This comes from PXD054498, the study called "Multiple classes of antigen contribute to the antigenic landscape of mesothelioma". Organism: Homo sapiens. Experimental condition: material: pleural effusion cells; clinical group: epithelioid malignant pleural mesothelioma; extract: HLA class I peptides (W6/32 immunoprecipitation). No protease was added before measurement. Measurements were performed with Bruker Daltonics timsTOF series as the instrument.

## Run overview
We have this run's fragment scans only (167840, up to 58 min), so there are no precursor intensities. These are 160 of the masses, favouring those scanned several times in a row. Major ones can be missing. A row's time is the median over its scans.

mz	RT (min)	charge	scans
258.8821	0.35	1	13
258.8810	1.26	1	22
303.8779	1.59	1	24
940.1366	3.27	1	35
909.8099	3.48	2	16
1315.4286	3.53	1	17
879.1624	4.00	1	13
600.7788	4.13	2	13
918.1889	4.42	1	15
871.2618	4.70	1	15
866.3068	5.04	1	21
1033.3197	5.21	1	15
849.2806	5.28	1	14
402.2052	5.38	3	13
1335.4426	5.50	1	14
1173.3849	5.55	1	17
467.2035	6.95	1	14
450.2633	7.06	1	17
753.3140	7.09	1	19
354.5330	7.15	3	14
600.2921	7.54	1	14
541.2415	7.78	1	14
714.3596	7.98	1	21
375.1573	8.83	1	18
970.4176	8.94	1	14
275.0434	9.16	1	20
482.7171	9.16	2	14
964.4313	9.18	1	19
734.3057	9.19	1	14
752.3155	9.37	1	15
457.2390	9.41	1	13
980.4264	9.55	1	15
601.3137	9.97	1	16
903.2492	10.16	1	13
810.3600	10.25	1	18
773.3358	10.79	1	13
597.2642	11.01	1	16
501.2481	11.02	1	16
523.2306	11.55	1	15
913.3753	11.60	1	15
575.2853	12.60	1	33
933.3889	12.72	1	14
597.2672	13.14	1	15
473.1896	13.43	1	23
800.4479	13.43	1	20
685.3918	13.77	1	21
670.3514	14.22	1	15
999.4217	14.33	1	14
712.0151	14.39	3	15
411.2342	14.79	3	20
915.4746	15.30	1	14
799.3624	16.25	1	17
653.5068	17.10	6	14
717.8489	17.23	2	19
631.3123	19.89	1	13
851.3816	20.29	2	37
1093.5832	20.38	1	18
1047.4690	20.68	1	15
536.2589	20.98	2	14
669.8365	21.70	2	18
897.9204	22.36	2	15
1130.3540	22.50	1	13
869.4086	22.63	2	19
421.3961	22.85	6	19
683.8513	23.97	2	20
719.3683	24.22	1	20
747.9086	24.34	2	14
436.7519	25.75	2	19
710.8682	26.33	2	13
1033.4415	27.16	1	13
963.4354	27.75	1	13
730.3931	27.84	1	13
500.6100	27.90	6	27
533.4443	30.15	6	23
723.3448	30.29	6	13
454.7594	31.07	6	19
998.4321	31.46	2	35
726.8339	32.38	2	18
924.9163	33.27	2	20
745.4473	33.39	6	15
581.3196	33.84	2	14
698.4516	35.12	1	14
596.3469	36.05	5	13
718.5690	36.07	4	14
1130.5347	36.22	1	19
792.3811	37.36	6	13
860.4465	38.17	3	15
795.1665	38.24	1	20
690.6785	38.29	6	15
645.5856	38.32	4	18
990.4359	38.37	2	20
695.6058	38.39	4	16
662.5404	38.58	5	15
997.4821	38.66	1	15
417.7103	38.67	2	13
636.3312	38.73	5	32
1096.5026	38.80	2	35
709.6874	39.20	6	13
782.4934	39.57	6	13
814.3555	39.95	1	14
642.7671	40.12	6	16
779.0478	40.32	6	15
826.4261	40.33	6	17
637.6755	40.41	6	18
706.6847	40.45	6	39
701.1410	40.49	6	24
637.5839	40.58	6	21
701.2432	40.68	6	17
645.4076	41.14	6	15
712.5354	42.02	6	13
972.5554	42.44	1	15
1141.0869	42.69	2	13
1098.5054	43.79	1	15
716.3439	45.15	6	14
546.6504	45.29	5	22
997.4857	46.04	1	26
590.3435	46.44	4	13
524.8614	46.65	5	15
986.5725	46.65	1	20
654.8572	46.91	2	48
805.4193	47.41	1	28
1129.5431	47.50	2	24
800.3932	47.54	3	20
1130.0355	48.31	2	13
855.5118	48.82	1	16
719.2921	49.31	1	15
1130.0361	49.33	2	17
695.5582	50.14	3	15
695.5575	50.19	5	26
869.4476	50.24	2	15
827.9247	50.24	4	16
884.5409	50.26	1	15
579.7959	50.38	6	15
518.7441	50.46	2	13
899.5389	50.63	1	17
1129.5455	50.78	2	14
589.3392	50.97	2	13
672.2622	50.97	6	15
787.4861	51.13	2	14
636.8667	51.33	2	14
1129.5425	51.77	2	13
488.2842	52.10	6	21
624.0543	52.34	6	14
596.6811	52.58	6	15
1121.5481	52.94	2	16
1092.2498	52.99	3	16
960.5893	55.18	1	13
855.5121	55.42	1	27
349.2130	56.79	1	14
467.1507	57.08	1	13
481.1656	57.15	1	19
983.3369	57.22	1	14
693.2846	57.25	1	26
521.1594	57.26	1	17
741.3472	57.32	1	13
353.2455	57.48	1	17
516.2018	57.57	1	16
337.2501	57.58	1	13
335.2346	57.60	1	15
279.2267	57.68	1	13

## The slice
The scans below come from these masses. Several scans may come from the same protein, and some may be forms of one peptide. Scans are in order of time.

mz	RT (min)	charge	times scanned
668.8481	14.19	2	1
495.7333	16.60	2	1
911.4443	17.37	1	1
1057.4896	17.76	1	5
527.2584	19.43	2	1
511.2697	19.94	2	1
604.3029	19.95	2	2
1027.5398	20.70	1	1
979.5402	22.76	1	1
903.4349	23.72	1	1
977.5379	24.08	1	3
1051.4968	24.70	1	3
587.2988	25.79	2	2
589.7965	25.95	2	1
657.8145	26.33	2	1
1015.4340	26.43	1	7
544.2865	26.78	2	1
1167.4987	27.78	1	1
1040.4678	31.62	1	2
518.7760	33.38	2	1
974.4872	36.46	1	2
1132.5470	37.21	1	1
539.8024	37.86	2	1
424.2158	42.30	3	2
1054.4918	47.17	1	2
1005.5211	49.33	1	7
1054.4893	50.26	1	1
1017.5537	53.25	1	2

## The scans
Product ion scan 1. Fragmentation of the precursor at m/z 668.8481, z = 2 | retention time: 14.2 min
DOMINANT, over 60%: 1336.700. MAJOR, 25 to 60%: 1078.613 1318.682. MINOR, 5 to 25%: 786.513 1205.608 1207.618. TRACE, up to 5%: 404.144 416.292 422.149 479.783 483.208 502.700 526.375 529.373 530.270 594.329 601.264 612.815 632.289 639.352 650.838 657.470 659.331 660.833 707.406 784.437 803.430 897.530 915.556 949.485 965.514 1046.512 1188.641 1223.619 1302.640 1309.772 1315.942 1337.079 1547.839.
Best candidate: EEYEEKIRKL
Probability: 0.99
Protein: GTPase IMAP family member 4 (GIMAP4, Q9NUV9)
Labelled peaks:
404.144  b3-H2O
416.292  y3
422.149  b3
526.375  internal KIRK
529.373  y4
657.470  y5
786.513  y6
897.530  y7-H2O
915.556  y7
1078.613  y8
1205.608  b9
1336.700  precursor

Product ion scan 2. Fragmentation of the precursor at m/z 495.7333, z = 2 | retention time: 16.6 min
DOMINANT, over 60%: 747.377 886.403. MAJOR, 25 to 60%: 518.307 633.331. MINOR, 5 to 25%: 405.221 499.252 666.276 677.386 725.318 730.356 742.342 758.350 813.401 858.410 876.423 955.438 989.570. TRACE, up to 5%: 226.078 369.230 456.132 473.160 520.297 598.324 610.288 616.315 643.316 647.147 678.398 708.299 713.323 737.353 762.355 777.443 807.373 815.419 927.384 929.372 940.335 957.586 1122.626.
Best candidate: NENDIRVM
Probability: 0.99
Protein: CUGBP Elav-like family member 2 (CELF2, O95319)
Labelled peaks:
226.078  b2-H2O
405.221  y3
456.132  b4-NH3
473.160  b4
499.252  internal NDIR
518.307  y4
616.315  y5-NH3
633.331  y5
725.318  b6-NH3
730.356  y6-NH3
742.342  b6
747.377  y6
858.410  y7-H2O
876.423  y7

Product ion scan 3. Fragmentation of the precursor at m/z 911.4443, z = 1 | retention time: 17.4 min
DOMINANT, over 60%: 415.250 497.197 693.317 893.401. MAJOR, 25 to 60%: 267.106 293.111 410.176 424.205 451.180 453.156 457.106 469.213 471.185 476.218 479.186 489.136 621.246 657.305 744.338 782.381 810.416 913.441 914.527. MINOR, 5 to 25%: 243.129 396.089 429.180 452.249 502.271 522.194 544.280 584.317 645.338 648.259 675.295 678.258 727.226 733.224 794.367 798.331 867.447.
Best candidate: EHTEPVSL
Probability: 0.95
Protein: Versican core protein (VCAN, P13611)
Labelled peaks:
267.106  b2
415.250  y4
479.186  b4-H2O
497.197  b4
544.280  y5
645.338  y6
675.295  b6-H2O
693.317  b6
782.381  y7
893.401  precursor-H2O

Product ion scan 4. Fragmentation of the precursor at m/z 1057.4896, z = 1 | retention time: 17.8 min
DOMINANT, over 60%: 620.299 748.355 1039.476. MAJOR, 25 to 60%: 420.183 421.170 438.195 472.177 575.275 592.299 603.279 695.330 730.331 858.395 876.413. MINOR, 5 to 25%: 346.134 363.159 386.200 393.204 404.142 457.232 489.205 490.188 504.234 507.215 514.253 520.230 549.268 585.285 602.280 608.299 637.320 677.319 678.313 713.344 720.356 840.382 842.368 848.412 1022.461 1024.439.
Best candidate: QAYSGIQQY
Probability: 0.99
Protein: CUGBP Elav-like family member 2 (CELF2, O95319) (or a close relative)
Labelled peaks:
363.159  b3
386.200  internal SGIQ
420.183  y3-H2O
438.195  y3
489.205  b5-H2O
490.188  b5-NH3
507.215  b5
592.299  a6
608.299  y5
620.299  b6
677.319  y6-H2O
678.313  y6-H2O 13C
695.330  y6
720.356  a7
748.355  b7
840.382  y7-H2O
848.412  a8
858.395  y7
876.413  b8
1039.476  precursor-H2O

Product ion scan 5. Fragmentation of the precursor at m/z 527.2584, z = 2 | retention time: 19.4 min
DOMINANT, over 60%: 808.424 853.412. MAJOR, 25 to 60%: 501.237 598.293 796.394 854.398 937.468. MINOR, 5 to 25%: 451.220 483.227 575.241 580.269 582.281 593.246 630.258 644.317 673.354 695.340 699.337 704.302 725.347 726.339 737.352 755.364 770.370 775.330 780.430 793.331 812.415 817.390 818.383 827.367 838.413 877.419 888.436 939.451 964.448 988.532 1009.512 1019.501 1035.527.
Best candidate: unassigned

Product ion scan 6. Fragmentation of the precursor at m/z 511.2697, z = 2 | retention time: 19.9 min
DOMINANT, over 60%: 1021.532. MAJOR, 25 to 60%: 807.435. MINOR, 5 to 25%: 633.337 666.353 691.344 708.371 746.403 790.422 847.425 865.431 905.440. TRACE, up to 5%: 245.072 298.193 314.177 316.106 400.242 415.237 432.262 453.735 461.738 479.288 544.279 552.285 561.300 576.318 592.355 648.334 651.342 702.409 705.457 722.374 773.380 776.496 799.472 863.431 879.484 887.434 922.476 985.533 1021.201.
Best candidate: VDVFETRR
Probability: 0.99
Protein: Nucleoporin p58/p45 (NUP58, Q9BVL2)
Labelled peaks:
314.177  b3
415.237  y3-NH3
432.262  y3
461.738  y7 2+
544.279  y4-NH3
561.300  y4
691.344  b6
708.371  y5
790.422  y6-NH3
807.435  y6
847.425  b7
905.440  y7-NH3
922.476  y7
1021.532  precursor
Probable co-eluting peptide: DEALIGKKF/2 at m/z 510.79, with b2 245.072, b3 316.106, y4 479.288, y6 705.457, y7 776.496

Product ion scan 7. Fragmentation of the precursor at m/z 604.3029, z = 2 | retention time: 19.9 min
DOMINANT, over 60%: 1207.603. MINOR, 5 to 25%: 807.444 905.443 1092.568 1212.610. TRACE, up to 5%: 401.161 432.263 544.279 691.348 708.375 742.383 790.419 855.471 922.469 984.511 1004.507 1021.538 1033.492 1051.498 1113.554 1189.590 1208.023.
Against scan 6, this peptide measures about 186.07 Da heavier. Shared peaks include scan 6's y3, y5, y6 and y7. Moved by the same mass: scan 6's b7 to 1033.492 (b9 here).
Best candidate: DAVDVFETRR
Probability: 0.99
Protein: Nucleoporin p58/p45 (NUP58, Q9BVL2)
Labelled peaks:
401.161  b4
432.263  y3
544.279  y4-NH3
691.348  y5-NH3
708.375  y5
790.419  y6-NH3
807.444  y6
905.443  y7-NH3
922.469  y7
1004.507  y8-NH3
1021.538  y8
1033.492  b9
1092.568  y9
1207.603  precursor

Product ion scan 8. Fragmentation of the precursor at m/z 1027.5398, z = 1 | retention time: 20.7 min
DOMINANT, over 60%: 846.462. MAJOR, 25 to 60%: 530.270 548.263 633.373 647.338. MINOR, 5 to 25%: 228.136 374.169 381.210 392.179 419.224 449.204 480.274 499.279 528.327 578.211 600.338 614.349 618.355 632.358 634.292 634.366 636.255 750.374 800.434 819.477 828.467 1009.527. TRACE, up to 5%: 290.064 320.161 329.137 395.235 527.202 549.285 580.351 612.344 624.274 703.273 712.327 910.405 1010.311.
Best candidate: EVYGVVKAY
Probability: 0.99
Protein: Adenylosuccinate synthetase isozyme 2 (ADSS2, P30520)
Labelled peaks:
320.161  internal VYG
381.210  y3
392.179  b3
419.224  internal VYGV
449.204  b4
480.274  y4
530.270  b5-H2O
548.263  b5
647.338  b6
828.467  b8-H2O
846.462  b8
1009.527  precursor-H2O

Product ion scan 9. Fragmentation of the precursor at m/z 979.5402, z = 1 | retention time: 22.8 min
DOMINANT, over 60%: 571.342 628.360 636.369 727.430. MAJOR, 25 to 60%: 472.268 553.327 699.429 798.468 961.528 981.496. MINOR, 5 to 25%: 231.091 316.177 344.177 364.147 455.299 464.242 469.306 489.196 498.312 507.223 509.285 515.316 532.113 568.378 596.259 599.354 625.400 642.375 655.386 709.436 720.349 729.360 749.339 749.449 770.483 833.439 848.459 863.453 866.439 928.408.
Best candidate: TEIKVGVAY
Probability: 0.99
Protein: Adenylosuccinate synthetase isozyme 2 (ADSS2, P30520)
Labelled peaks:
231.091  b2
316.177  a3
344.177  b3
472.268  b4
553.327  b5-H2O
571.342  b5
628.360  b6
636.369  y6
699.429  a7
709.436  b7-H2O
727.430  b7
749.449  y7
798.468  b8
961.528  precursor-H2O

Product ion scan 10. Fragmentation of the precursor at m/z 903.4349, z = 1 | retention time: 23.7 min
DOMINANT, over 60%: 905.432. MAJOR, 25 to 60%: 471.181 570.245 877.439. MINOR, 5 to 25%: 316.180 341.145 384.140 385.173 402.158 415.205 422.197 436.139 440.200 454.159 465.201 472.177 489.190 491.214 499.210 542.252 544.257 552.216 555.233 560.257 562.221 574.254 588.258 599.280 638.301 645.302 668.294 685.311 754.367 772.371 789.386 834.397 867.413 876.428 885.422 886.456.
Best candidate: SENASVPSL
Probability: 0.99
Protein: Histone acetyltransferase p300 (EP300, Q09472)
Labelled peaks:
316.180  y3
402.158  b4
471.181  b5-H2O
472.177  b5-H2O 13C
489.190  b5
560.257  a6
570.245  b6-H2O
588.258  b6
685.311  b7
885.422  precursor-H2O

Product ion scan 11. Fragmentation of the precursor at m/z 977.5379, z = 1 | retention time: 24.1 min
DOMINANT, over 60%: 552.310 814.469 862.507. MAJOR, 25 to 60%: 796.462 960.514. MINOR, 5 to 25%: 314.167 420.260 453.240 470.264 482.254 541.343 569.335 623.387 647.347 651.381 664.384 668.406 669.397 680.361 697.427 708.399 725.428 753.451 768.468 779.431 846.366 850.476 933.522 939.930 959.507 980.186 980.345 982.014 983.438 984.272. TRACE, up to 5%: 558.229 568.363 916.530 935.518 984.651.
Best candidate: DVVRVVGAY
Probability: 0.99
Protein: GH3 domain-containing protein (GHDC, Q8N2G8)
Labelled peaks:
314.167  b3
453.240  b4-NH3
470.264  b4
541.343  a5
552.310  b5-NH3
569.335  b5
647.347  y6-NH3
651.381  b6-NH3
664.384  y6
668.406  b6
697.427  a7
708.399  b7-NH3
725.428  b7
768.468  a8
779.431  b8-NH3
796.462  b8
862.507  y8
959.507  precursor-H2O
960.514  precursor-NH3

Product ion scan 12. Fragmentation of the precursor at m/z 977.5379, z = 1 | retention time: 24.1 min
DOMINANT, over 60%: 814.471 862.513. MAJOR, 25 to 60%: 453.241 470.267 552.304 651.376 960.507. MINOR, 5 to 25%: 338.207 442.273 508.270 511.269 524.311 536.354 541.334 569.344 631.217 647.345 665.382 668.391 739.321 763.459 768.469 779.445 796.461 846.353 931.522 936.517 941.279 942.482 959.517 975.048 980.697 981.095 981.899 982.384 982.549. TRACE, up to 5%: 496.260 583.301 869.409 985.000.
The same precursor as scan 11 and at about the same time. The peaks in common include scan 11's b4, b5, b6, b8 and y8.
Best candidate: DVVRVVGAY
Probability: 0.99
Protein: GH3 domain-containing protein (GHDC, Q8N2G8)
Labelled peaks:
442.273  a4
453.241  b4-NH3
470.267  b4
508.270  y5
541.334  a5
552.304  b5-NH3
569.344  b5
647.345  y6-NH3
651.376  b6-NH3
668.391  b6
763.459  y7
768.469  a8
779.445  b8-NH3
796.461  b8
862.513  y8
959.517  precursor-H2O
960.507  precursor-NH3

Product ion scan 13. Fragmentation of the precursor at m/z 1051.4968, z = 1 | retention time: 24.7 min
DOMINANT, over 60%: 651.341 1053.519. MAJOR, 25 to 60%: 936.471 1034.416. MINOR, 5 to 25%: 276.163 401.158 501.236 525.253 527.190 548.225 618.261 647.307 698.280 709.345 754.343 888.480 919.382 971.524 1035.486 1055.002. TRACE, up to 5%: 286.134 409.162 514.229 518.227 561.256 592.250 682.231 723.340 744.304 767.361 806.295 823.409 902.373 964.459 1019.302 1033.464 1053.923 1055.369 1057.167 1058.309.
Relative to scan 7, the neutral mass is about 156.10 Da lighter. Shared peaks include that scan's b4. Shifted by that mass: scan 7's y3 to 276.163 (y2 here), y6 to 651.341 (y5 here), y9 to 936.471 (y8 here).
Best candidate: DAVDVFETR
Probability: 0.99
Protein: Nucleoporin p58/p45 (NUP58, Q9BVL2)
Labelled peaks:
276.163  y2
286.134  b3
401.158  b4
647.307  b6
651.341  y5
936.471  y8
1033.464  precursor-H2O

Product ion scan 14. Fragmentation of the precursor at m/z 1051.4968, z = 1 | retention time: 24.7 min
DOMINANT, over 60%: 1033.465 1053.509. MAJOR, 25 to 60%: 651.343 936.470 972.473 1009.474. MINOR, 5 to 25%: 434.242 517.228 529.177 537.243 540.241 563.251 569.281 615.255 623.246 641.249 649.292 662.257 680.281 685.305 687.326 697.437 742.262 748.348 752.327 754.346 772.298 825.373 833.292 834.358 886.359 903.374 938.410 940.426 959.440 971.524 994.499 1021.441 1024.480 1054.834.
Best candidate: DAVDVFETR
Probability: 0.85
Alternative assignments: GLTKDYGNSP [0.10]
Protein: Nucleoporin p58/p45 (NUP58, Q9BVL2)
Labelled peaks, taking the likeliest candidate:
651.343  y5
748.348  y6-H2O
936.470  y8
1033.465  precursor-H2O

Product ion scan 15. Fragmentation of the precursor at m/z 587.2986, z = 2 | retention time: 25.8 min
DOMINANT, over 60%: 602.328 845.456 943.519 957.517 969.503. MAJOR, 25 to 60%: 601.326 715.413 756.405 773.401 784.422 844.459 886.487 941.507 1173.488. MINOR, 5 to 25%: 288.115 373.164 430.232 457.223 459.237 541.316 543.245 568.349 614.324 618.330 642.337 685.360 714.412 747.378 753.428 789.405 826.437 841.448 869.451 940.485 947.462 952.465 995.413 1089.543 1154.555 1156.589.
Best candidate: SEALGRAVGQW
Probability: 0.99
Protein: GH3 domain-containing protein (GHDC, Q8N2G8)
Labelled peaks:
288.115  b3
543.245  y5-NH3
614.324  b6
685.360  b7
773.401  y7
784.422  b8
841.448  b9
869.451  y8-NH3
886.487  y8
940.485  y9-NH3
941.507  a10
952.465  b10-NH3
957.517  y9
969.503  b10

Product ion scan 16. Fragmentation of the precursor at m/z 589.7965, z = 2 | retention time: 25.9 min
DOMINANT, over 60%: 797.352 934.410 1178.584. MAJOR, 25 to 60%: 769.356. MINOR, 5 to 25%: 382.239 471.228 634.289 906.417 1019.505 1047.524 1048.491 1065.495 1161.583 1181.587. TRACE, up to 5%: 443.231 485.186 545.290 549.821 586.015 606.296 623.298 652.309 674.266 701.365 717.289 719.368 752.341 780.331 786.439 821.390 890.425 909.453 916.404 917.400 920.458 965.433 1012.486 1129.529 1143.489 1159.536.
Best candidate: NRAEYYHLL
Probability: 0.99
Protein: Histone acetyltransferase p300 (EP300, Q09472)
Labelled peaks:
382.239  y3
443.231  a4
471.228  b4
606.296  a5
634.289  b5
769.356  a6
780.331  b6-NH3
797.352  b6
906.417  a7
916.404  b7-H2O
917.400  b7-H2O 13C
934.410  b7
1178.584  precursor

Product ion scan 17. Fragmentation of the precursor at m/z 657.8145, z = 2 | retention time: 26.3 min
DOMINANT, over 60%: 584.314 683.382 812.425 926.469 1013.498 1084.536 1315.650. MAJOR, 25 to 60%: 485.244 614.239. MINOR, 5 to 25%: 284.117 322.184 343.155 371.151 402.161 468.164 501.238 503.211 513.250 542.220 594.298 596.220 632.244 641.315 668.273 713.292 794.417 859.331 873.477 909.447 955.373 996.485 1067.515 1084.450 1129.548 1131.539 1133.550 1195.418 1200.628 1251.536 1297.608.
Best candidate: ETASNEVVYRF
Probability: 0.99
Protein: Kinesin-like protein KIF2C (KIF2C, Q99661)
Labelled peaks:
284.117  b3-H2O
322.184  y2
343.155  internal NEV
371.151  b4-H2O
402.161  internal ASNE
485.244  y3
503.211  b5
584.314  y4
614.239  b6-H2O
632.244  b6
683.382  y5
794.417  y6-H2O
812.425  y6
909.447  y7-NH3
926.469  y7
996.485  y8-NH3
1013.498  y8
1067.515  y9-NH3
1084.536  y9
1131.539  b10-H2O

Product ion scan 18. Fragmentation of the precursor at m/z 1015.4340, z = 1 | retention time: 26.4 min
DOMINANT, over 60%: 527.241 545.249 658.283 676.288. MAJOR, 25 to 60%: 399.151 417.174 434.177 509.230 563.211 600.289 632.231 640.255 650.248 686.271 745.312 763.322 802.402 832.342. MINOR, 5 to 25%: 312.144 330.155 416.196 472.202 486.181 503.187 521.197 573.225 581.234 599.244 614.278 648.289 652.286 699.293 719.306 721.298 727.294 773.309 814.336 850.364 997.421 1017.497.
Best candidate: ELSSQMSSF
Probability: 0.99
Protein: Kinesin-like protein KIF2C (KIF2C, Q99661)
Labelled peaks:
330.155  b3
527.241  b5-H2O
545.249  b5
581.234  y5-H2O
599.244  y5
648.289  a6
658.283  b6-H2O
676.288  b6
686.271  y6
745.312  b7-H2O
763.322  b7
773.309  y7
832.342  b8-H2O
850.364  b8
997.421  precursor-H2O

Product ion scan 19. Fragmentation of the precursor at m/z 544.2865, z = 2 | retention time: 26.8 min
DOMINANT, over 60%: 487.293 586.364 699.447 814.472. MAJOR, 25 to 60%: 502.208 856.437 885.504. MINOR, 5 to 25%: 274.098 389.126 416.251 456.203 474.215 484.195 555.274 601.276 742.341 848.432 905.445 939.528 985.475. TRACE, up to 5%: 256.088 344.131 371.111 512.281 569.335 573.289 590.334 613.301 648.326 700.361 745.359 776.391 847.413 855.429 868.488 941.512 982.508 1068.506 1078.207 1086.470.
Best candidate: DSADLVAQLR
Probability: 0.99
Protein: T-complex protein 1 subunit beta (CCT2, P78371)
Labelled peaks:
256.088  b3-H2O
274.098  b3
371.111  b4-H2O
389.126  b4
416.251  y3
474.215  a5
484.195  b5-H2O
487.293  y4
502.208  b5
569.335  y5-NH3
573.289  a6
586.364  y5
601.276  b6
699.447  y6
814.472  y7
868.488  y8-NH3
885.504  y8
Probable co-eluting peptide: TELERAFGY/2 at m/z 543.26, with y5 613.301, b6 700.361, y6 742.341, b7 847.413, y7 855.429

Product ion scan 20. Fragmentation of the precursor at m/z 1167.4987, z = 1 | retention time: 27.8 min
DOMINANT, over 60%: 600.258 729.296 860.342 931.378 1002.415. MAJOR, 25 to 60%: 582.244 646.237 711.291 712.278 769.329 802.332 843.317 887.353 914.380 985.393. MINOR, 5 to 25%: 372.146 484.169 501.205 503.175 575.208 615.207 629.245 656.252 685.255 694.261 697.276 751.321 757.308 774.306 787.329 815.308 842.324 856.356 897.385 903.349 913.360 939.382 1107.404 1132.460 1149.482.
Best candidate: EVQNEEMAAF
Probability: 0.99
Protein: Phosphatidylinositol 4-phosphate 3-kinase C2 domain-containing subunit alpha (PIK3C2A, O00443)
Labelled peaks:
372.146  internal QNE
582.244  b5-H2O
600.258  b5
697.276  y6
711.291  b6-H2O
712.278  b6-NH3
729.296  b6
842.324  b7-H2O
843.317  b7-NH3
860.342  b7
913.360  b8-H2O
931.378  b8
939.382  y8
985.393  b9-NH3
1002.415  b9
1149.482  precursor-H2O

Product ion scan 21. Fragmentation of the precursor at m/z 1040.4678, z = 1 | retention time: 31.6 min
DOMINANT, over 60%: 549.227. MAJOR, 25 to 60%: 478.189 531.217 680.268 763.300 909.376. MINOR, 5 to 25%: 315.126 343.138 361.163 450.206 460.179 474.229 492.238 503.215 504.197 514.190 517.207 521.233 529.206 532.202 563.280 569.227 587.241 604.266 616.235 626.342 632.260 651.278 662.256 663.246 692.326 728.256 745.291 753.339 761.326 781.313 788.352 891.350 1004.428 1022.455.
Best candidate: SFNEAMTQI
Probability: 0.99
Protein: Kinesin-like protein KIF2C (KIF2C, Q99661)
Labelled peaks:
315.126  internal NEA
460.179  b4-H2O
474.229  y4-H2O
478.189  b4
492.238  y4
521.233  a5
531.217  b5-H2O
532.202  b5-NH3
549.227  b5
563.280  y5
662.256  b6-H2O
663.246  b6-NH3
680.268  b6
692.326  y6
763.300  b7-H2O
781.313  b7
788.352  y7-H2O
891.350  b8-H2O
909.376  b8
1022.455  precursor-H2O

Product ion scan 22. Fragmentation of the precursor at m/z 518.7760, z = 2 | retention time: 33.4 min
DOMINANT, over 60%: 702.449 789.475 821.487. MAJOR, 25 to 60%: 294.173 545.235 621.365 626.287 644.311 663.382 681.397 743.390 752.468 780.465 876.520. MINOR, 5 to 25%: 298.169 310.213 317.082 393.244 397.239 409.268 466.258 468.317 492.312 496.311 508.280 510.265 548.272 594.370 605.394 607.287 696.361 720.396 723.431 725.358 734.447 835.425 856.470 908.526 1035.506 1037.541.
Best candidate: GCSSPIVVKF
Probability: 0.99
Protein: CUGBP Elav-like family member 2 (CELF2, O95319)
Labelled peaks:
294.173  y2
298.169  internal SPI
310.213  internal PIV
317.082  b4-H2O
393.244  y3
397.239  internal SPIV
492.312  y4
510.265  precursor-NH3 2+
545.235  b6
605.394  y5
626.287  b7-H2O
644.311  b7
702.449  y6
725.358  b8-H2O
789.475  y7
876.520  y8

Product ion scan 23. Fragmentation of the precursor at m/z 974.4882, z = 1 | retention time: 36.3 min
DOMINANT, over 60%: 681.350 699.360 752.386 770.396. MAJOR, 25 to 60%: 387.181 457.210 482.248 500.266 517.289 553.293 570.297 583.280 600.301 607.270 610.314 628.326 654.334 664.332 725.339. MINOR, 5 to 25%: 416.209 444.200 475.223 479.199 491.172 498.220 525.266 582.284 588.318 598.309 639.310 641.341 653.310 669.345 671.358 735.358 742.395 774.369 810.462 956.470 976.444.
Best candidate: TVGELQAAW
Probability: 0.99
Protein: Versican core protein (VCAN, P13611)
Labelled peaks:
387.181  b4
457.210  y4-H2O
475.223  y4
482.248  b5-H2O
500.266  b5
610.314  b6-H2O
628.326  b6
671.358  a7
681.350  b7-H2O
699.360  b7
742.395  a8
752.386  b8-H2O
770.396  b8
774.369  y7
956.470  precursor-H2O

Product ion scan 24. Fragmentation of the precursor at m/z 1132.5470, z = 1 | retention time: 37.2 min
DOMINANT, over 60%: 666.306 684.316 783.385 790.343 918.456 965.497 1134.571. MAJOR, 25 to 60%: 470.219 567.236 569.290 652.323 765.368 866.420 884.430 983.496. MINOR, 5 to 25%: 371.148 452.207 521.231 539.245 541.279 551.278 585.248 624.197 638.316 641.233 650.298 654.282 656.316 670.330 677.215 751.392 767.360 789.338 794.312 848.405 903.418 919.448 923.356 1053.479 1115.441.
Best candidate: DVPDGTVVTVM
Probability: 0.99
Protein: Runt-related transcription factor 3 (RUNX3, Q13761)
Labelled peaks:
371.148  internal PDGT
470.219  internal PDGTV
567.236  b6-H2O
569.290  internal PDGTVV
585.248  b6
656.316  a7
666.306  b7-H2O
684.316  b7
765.368  b8-H2O
783.385  b8
866.420  b9-H2O
884.430  b9
918.456  y9
919.448  y9 13C
965.497  b10-H2O
983.496  b10

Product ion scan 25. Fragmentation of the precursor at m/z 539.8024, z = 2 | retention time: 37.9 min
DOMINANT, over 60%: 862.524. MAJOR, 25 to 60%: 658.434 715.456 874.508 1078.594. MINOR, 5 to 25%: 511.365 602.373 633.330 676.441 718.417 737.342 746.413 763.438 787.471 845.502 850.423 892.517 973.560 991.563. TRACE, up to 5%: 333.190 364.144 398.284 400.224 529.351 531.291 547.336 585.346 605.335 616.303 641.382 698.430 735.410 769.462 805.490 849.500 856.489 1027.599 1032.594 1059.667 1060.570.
Best candidate: SEFLRIKW
Probability: 0.99
Protein: Versican core protein (VCAN, P13611)
Labelled peaks:
333.190  y2
364.144  b3
398.284  internal RIK
511.365  internal LRIK
531.291  precursor-NH3 2+
585.346  y4-NH3
602.373  y4
605.335  a5
616.303  b5-NH3
633.330  b5
698.430  y5-NH3
715.456  y5
718.417  a6
746.413  b6
845.502  y6-NH3
862.524  y6
874.508  b7
973.560  y7-H2O
991.563  y7
1078.594  precursor

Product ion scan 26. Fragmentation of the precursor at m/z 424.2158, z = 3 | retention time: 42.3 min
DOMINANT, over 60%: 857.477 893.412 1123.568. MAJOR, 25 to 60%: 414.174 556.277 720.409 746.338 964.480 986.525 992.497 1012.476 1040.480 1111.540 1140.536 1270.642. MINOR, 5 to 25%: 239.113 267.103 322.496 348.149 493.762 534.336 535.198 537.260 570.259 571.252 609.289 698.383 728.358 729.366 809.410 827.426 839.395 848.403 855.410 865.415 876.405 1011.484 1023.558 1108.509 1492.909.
Best candidate: FHEHWRFVL
Probability: 0.99
Protein: Translin (TSN, Q15631)
Labelled peaks:
239.113  internal HE-CO
267.103  internal HE
414.174  b3
493.762  y7 2+
534.336  y4
609.289  internal EHWR
720.409  y5
857.477  y6
865.415  a6
893.412  b6
986.525  y7
1012.476  a7
1040.480  b7
1123.568  y8
1270.642  precursor

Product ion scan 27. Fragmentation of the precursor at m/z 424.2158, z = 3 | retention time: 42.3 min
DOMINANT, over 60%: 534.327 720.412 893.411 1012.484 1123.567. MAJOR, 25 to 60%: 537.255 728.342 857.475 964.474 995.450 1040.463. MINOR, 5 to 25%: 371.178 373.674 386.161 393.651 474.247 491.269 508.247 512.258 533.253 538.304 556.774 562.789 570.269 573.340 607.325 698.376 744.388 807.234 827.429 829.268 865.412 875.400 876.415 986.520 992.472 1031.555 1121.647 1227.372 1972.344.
The same precursor as scan 26 and at about the same time. Recurring here: that scan's b6, b7, y4, y5, y6, y7 and y8.
Best candidate: FHEHWRFVL
Probability: 0.99
Protein: Translin (TSN, Q15631)
Labelled peaks:
534.327  y4
570.269  b8 2+
720.412  y5
857.475  y6
865.412  a6
875.400  b6-H2O
876.415  b6-NH3
893.411  b6
986.520  y7
1012.484  a7
1040.463  b7
1123.567  y8

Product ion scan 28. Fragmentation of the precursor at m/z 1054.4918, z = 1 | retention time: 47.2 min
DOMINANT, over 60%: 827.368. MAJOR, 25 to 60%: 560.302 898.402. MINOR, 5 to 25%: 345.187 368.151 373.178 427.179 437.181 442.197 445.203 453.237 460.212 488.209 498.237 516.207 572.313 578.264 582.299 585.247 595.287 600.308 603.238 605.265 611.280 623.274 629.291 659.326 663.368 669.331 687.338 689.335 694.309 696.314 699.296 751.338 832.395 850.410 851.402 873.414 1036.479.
Best candidate: GVAPAGFSYW
Probability: 0.98
Protein: Protein FEV (FEV, Q99581)
Labelled peaks:
368.151  y2
373.178  internal PAGF
437.181  y3-H2O
453.237  b6
460.212  internal PAGFS
572.313  a7
582.299  b7-H2O
600.308  b7
623.274  internal PAGFSY
669.331  b8-H2O
687.338  b8
827.368  y7
832.395  b9-H2O
850.410  b9
851.402  b9 13C
898.402  y8
1036.479  precursor-H2O

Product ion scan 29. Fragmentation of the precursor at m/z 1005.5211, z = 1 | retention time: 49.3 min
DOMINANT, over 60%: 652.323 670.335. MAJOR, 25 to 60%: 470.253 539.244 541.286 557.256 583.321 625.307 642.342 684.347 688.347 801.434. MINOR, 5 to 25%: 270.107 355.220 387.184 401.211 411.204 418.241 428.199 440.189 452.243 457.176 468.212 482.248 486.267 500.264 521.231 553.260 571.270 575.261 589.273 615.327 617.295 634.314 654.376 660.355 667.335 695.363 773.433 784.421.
Best candidate: AESVSTLIW
Probability: 0.99
Protein: IST1 homolog (IST1, P53990)
Labelled peaks:
387.184  b4
557.256  b6-H2O
575.261  b6
660.355  a7
670.335  b7-H2O
688.347  b7
773.433  a8
801.434  b8

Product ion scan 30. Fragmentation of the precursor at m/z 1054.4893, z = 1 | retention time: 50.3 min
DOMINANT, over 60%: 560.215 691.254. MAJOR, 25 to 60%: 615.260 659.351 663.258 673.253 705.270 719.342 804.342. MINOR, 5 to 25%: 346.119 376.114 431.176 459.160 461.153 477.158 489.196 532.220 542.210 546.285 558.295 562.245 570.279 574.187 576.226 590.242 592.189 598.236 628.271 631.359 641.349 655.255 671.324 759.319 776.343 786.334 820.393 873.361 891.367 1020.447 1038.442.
Best candidate: YATPIIMDM
Probability: 0.90
Protein: Discoidin, CUB and LCCL domain-containing protein 2 (DCBLD2, Q96PD2)
Labelled peaks:
546.285  b5
641.349  b6-H2O
659.351  b6
719.342  y6
820.393  y7

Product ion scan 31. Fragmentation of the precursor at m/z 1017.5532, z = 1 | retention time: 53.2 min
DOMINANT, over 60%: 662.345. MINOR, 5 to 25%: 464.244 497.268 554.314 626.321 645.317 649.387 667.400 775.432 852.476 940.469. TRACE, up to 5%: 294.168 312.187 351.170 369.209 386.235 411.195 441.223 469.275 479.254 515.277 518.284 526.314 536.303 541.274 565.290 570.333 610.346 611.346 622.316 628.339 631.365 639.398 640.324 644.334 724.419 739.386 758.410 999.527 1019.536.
Best candidate: EIIPTLGQF
Probability: 0.99
Protein: Versican core protein (VCAN, P13611)
Labelled peaks:
312.187  internal IPT
351.170  y3
369.209  internal PTLG
464.244  y4
497.268  internal PTLGQ
526.314  a5
536.303  b5-H2O
554.314  b5
565.290  y5
639.398  a6
644.334  y6-H2O
645.317  y6-NH3
649.387  b6-H2O
662.345  y6
667.400  b6
724.419  b7
758.410  y7-NH3
775.432  y7
852.476  b8
999.527  precursor-H2O

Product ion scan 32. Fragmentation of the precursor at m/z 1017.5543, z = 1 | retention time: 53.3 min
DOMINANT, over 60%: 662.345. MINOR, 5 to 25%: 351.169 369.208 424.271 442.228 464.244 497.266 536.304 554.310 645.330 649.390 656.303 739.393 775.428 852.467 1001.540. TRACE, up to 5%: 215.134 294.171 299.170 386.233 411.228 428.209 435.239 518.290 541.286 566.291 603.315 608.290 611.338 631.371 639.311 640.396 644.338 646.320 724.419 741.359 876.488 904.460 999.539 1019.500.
Same precursor as scan 31 and at about the same time. Shared peaks include that scan's b5, b7, b8, y3, y4, y6 and y7.
Best candidate: EIIPTLGQF
Probability: 0.99
Protein: Versican core protein (VCAN, P13611)
Labelled peaks:
215.134  a2
299.170  internal LGQ
351.169  y3
369.208  internal PTLG
464.244  y4
497.266  internal PTLGQ
536.304  b5-H2O
554.310  b5
644.338  y6-H2O
645.330  y6-NH3
649.390  b6-H2O
662.345  y6
724.419  b7
775.428  y7
852.467  b8
999.539  precursor-H2O

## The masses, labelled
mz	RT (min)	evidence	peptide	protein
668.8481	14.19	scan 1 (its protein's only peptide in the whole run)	EEYEEKIRKL	GIMAP4 (rests on one peptide)
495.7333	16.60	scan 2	NENDIRVM	CELF2
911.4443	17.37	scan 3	EHTEPVSL	VCAN
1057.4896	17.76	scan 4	QAYSGIQQY	CELF2 (or a close relative)
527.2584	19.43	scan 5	unknown	-
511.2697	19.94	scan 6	VDVFETRR	NUP58
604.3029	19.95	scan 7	DAVDVFETRR	NUP58
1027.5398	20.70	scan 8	EVYGVVKAY	ADSS2
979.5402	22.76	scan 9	TEIKVGVAY	ADSS2
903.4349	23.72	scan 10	SENASVPSL	EP300
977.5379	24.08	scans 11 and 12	DVVRVVGAY	GHDC
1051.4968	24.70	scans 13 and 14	DAVDVFETR	NUP58
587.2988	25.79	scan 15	SEALGRAVGQW	GHDC
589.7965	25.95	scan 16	NRAEYYHLL	EP300
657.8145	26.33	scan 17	ETASNEVVYRF	KIF2C
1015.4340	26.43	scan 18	ELSSQMSSF	KIF2C
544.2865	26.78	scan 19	DSADLVAQLR	CCT2
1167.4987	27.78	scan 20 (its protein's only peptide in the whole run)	EVQNEEMAAF	PIK3C2A (rests on one peptide)
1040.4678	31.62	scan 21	SFNEAMTQI	KIF2C
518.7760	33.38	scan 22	GCSSPIVVKF	CELF2
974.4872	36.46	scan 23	TVGELQAAW	VCAN
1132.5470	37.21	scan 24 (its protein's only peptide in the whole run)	DVPDGTVVTVM	RUNX3 (rests on one peptide)
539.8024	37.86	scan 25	SEFLRIKW	VCAN
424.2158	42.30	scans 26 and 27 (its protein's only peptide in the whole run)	FHEHWRFVL	TSN (rests on one peptide)
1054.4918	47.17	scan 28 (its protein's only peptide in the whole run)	GVAPAGFSYW	FEV (rests on one peptide)
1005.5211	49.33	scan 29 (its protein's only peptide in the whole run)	AESVSTLIW	IST1 (rests on one peptide)
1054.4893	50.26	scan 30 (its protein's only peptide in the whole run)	YATPIIMDM	DCBLD2 (rests on one peptide)
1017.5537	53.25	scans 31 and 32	EIIPTLGQF	VCAN

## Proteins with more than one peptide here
- Scans 2, 4 and 22: 3 peptides of CUGBP Elav-like family member 2 (CELF2, O95319). These scans cover residues 144-151, 200-209 and 385-393 of its 508 residues. 1 of the peptides could also come from a close relative.
- Scans 3, 23, 25, 31 and 32: 4 peptides of Versican core protein (VCAN, P13611). These scans cover residues 59-66, 279-287, 1535-1542 and 2736-2744 of its 3396 residues.
- Scans 6, 7, 13 and 14: 3 peptides of Nucleoporin p58/p45 (NUP58, Q9BVL2). These scans cover residues 427-436 of its 599 residues.
- Scans 8 and 9: 2 peptides of Adenylosuccinate synthetase isozyme 2 (ADSS2, P30520). These scans cover residues 292-300 and 370-378 of its 456 residues.
- Scans 10 and 16: 2 peptides of Histone acetyltransferase p300 (EP300, Q09472). These scans cover residues 545-553 and 625-633 of its 2414 residues.
- Scans 11, 12 and 15: 2 peptides of GH3 domain-containing protein (GHDC, Q8N2G8). These scans cover residues 366-374 and 403-413 of its 530 residues.
- Scans 17, 18 and 21: 3 peptides of Kinesin-like protein KIF2C (KIF2C, Q99661). These scans cover residues 317-327 and 626-641 of its 725 residues.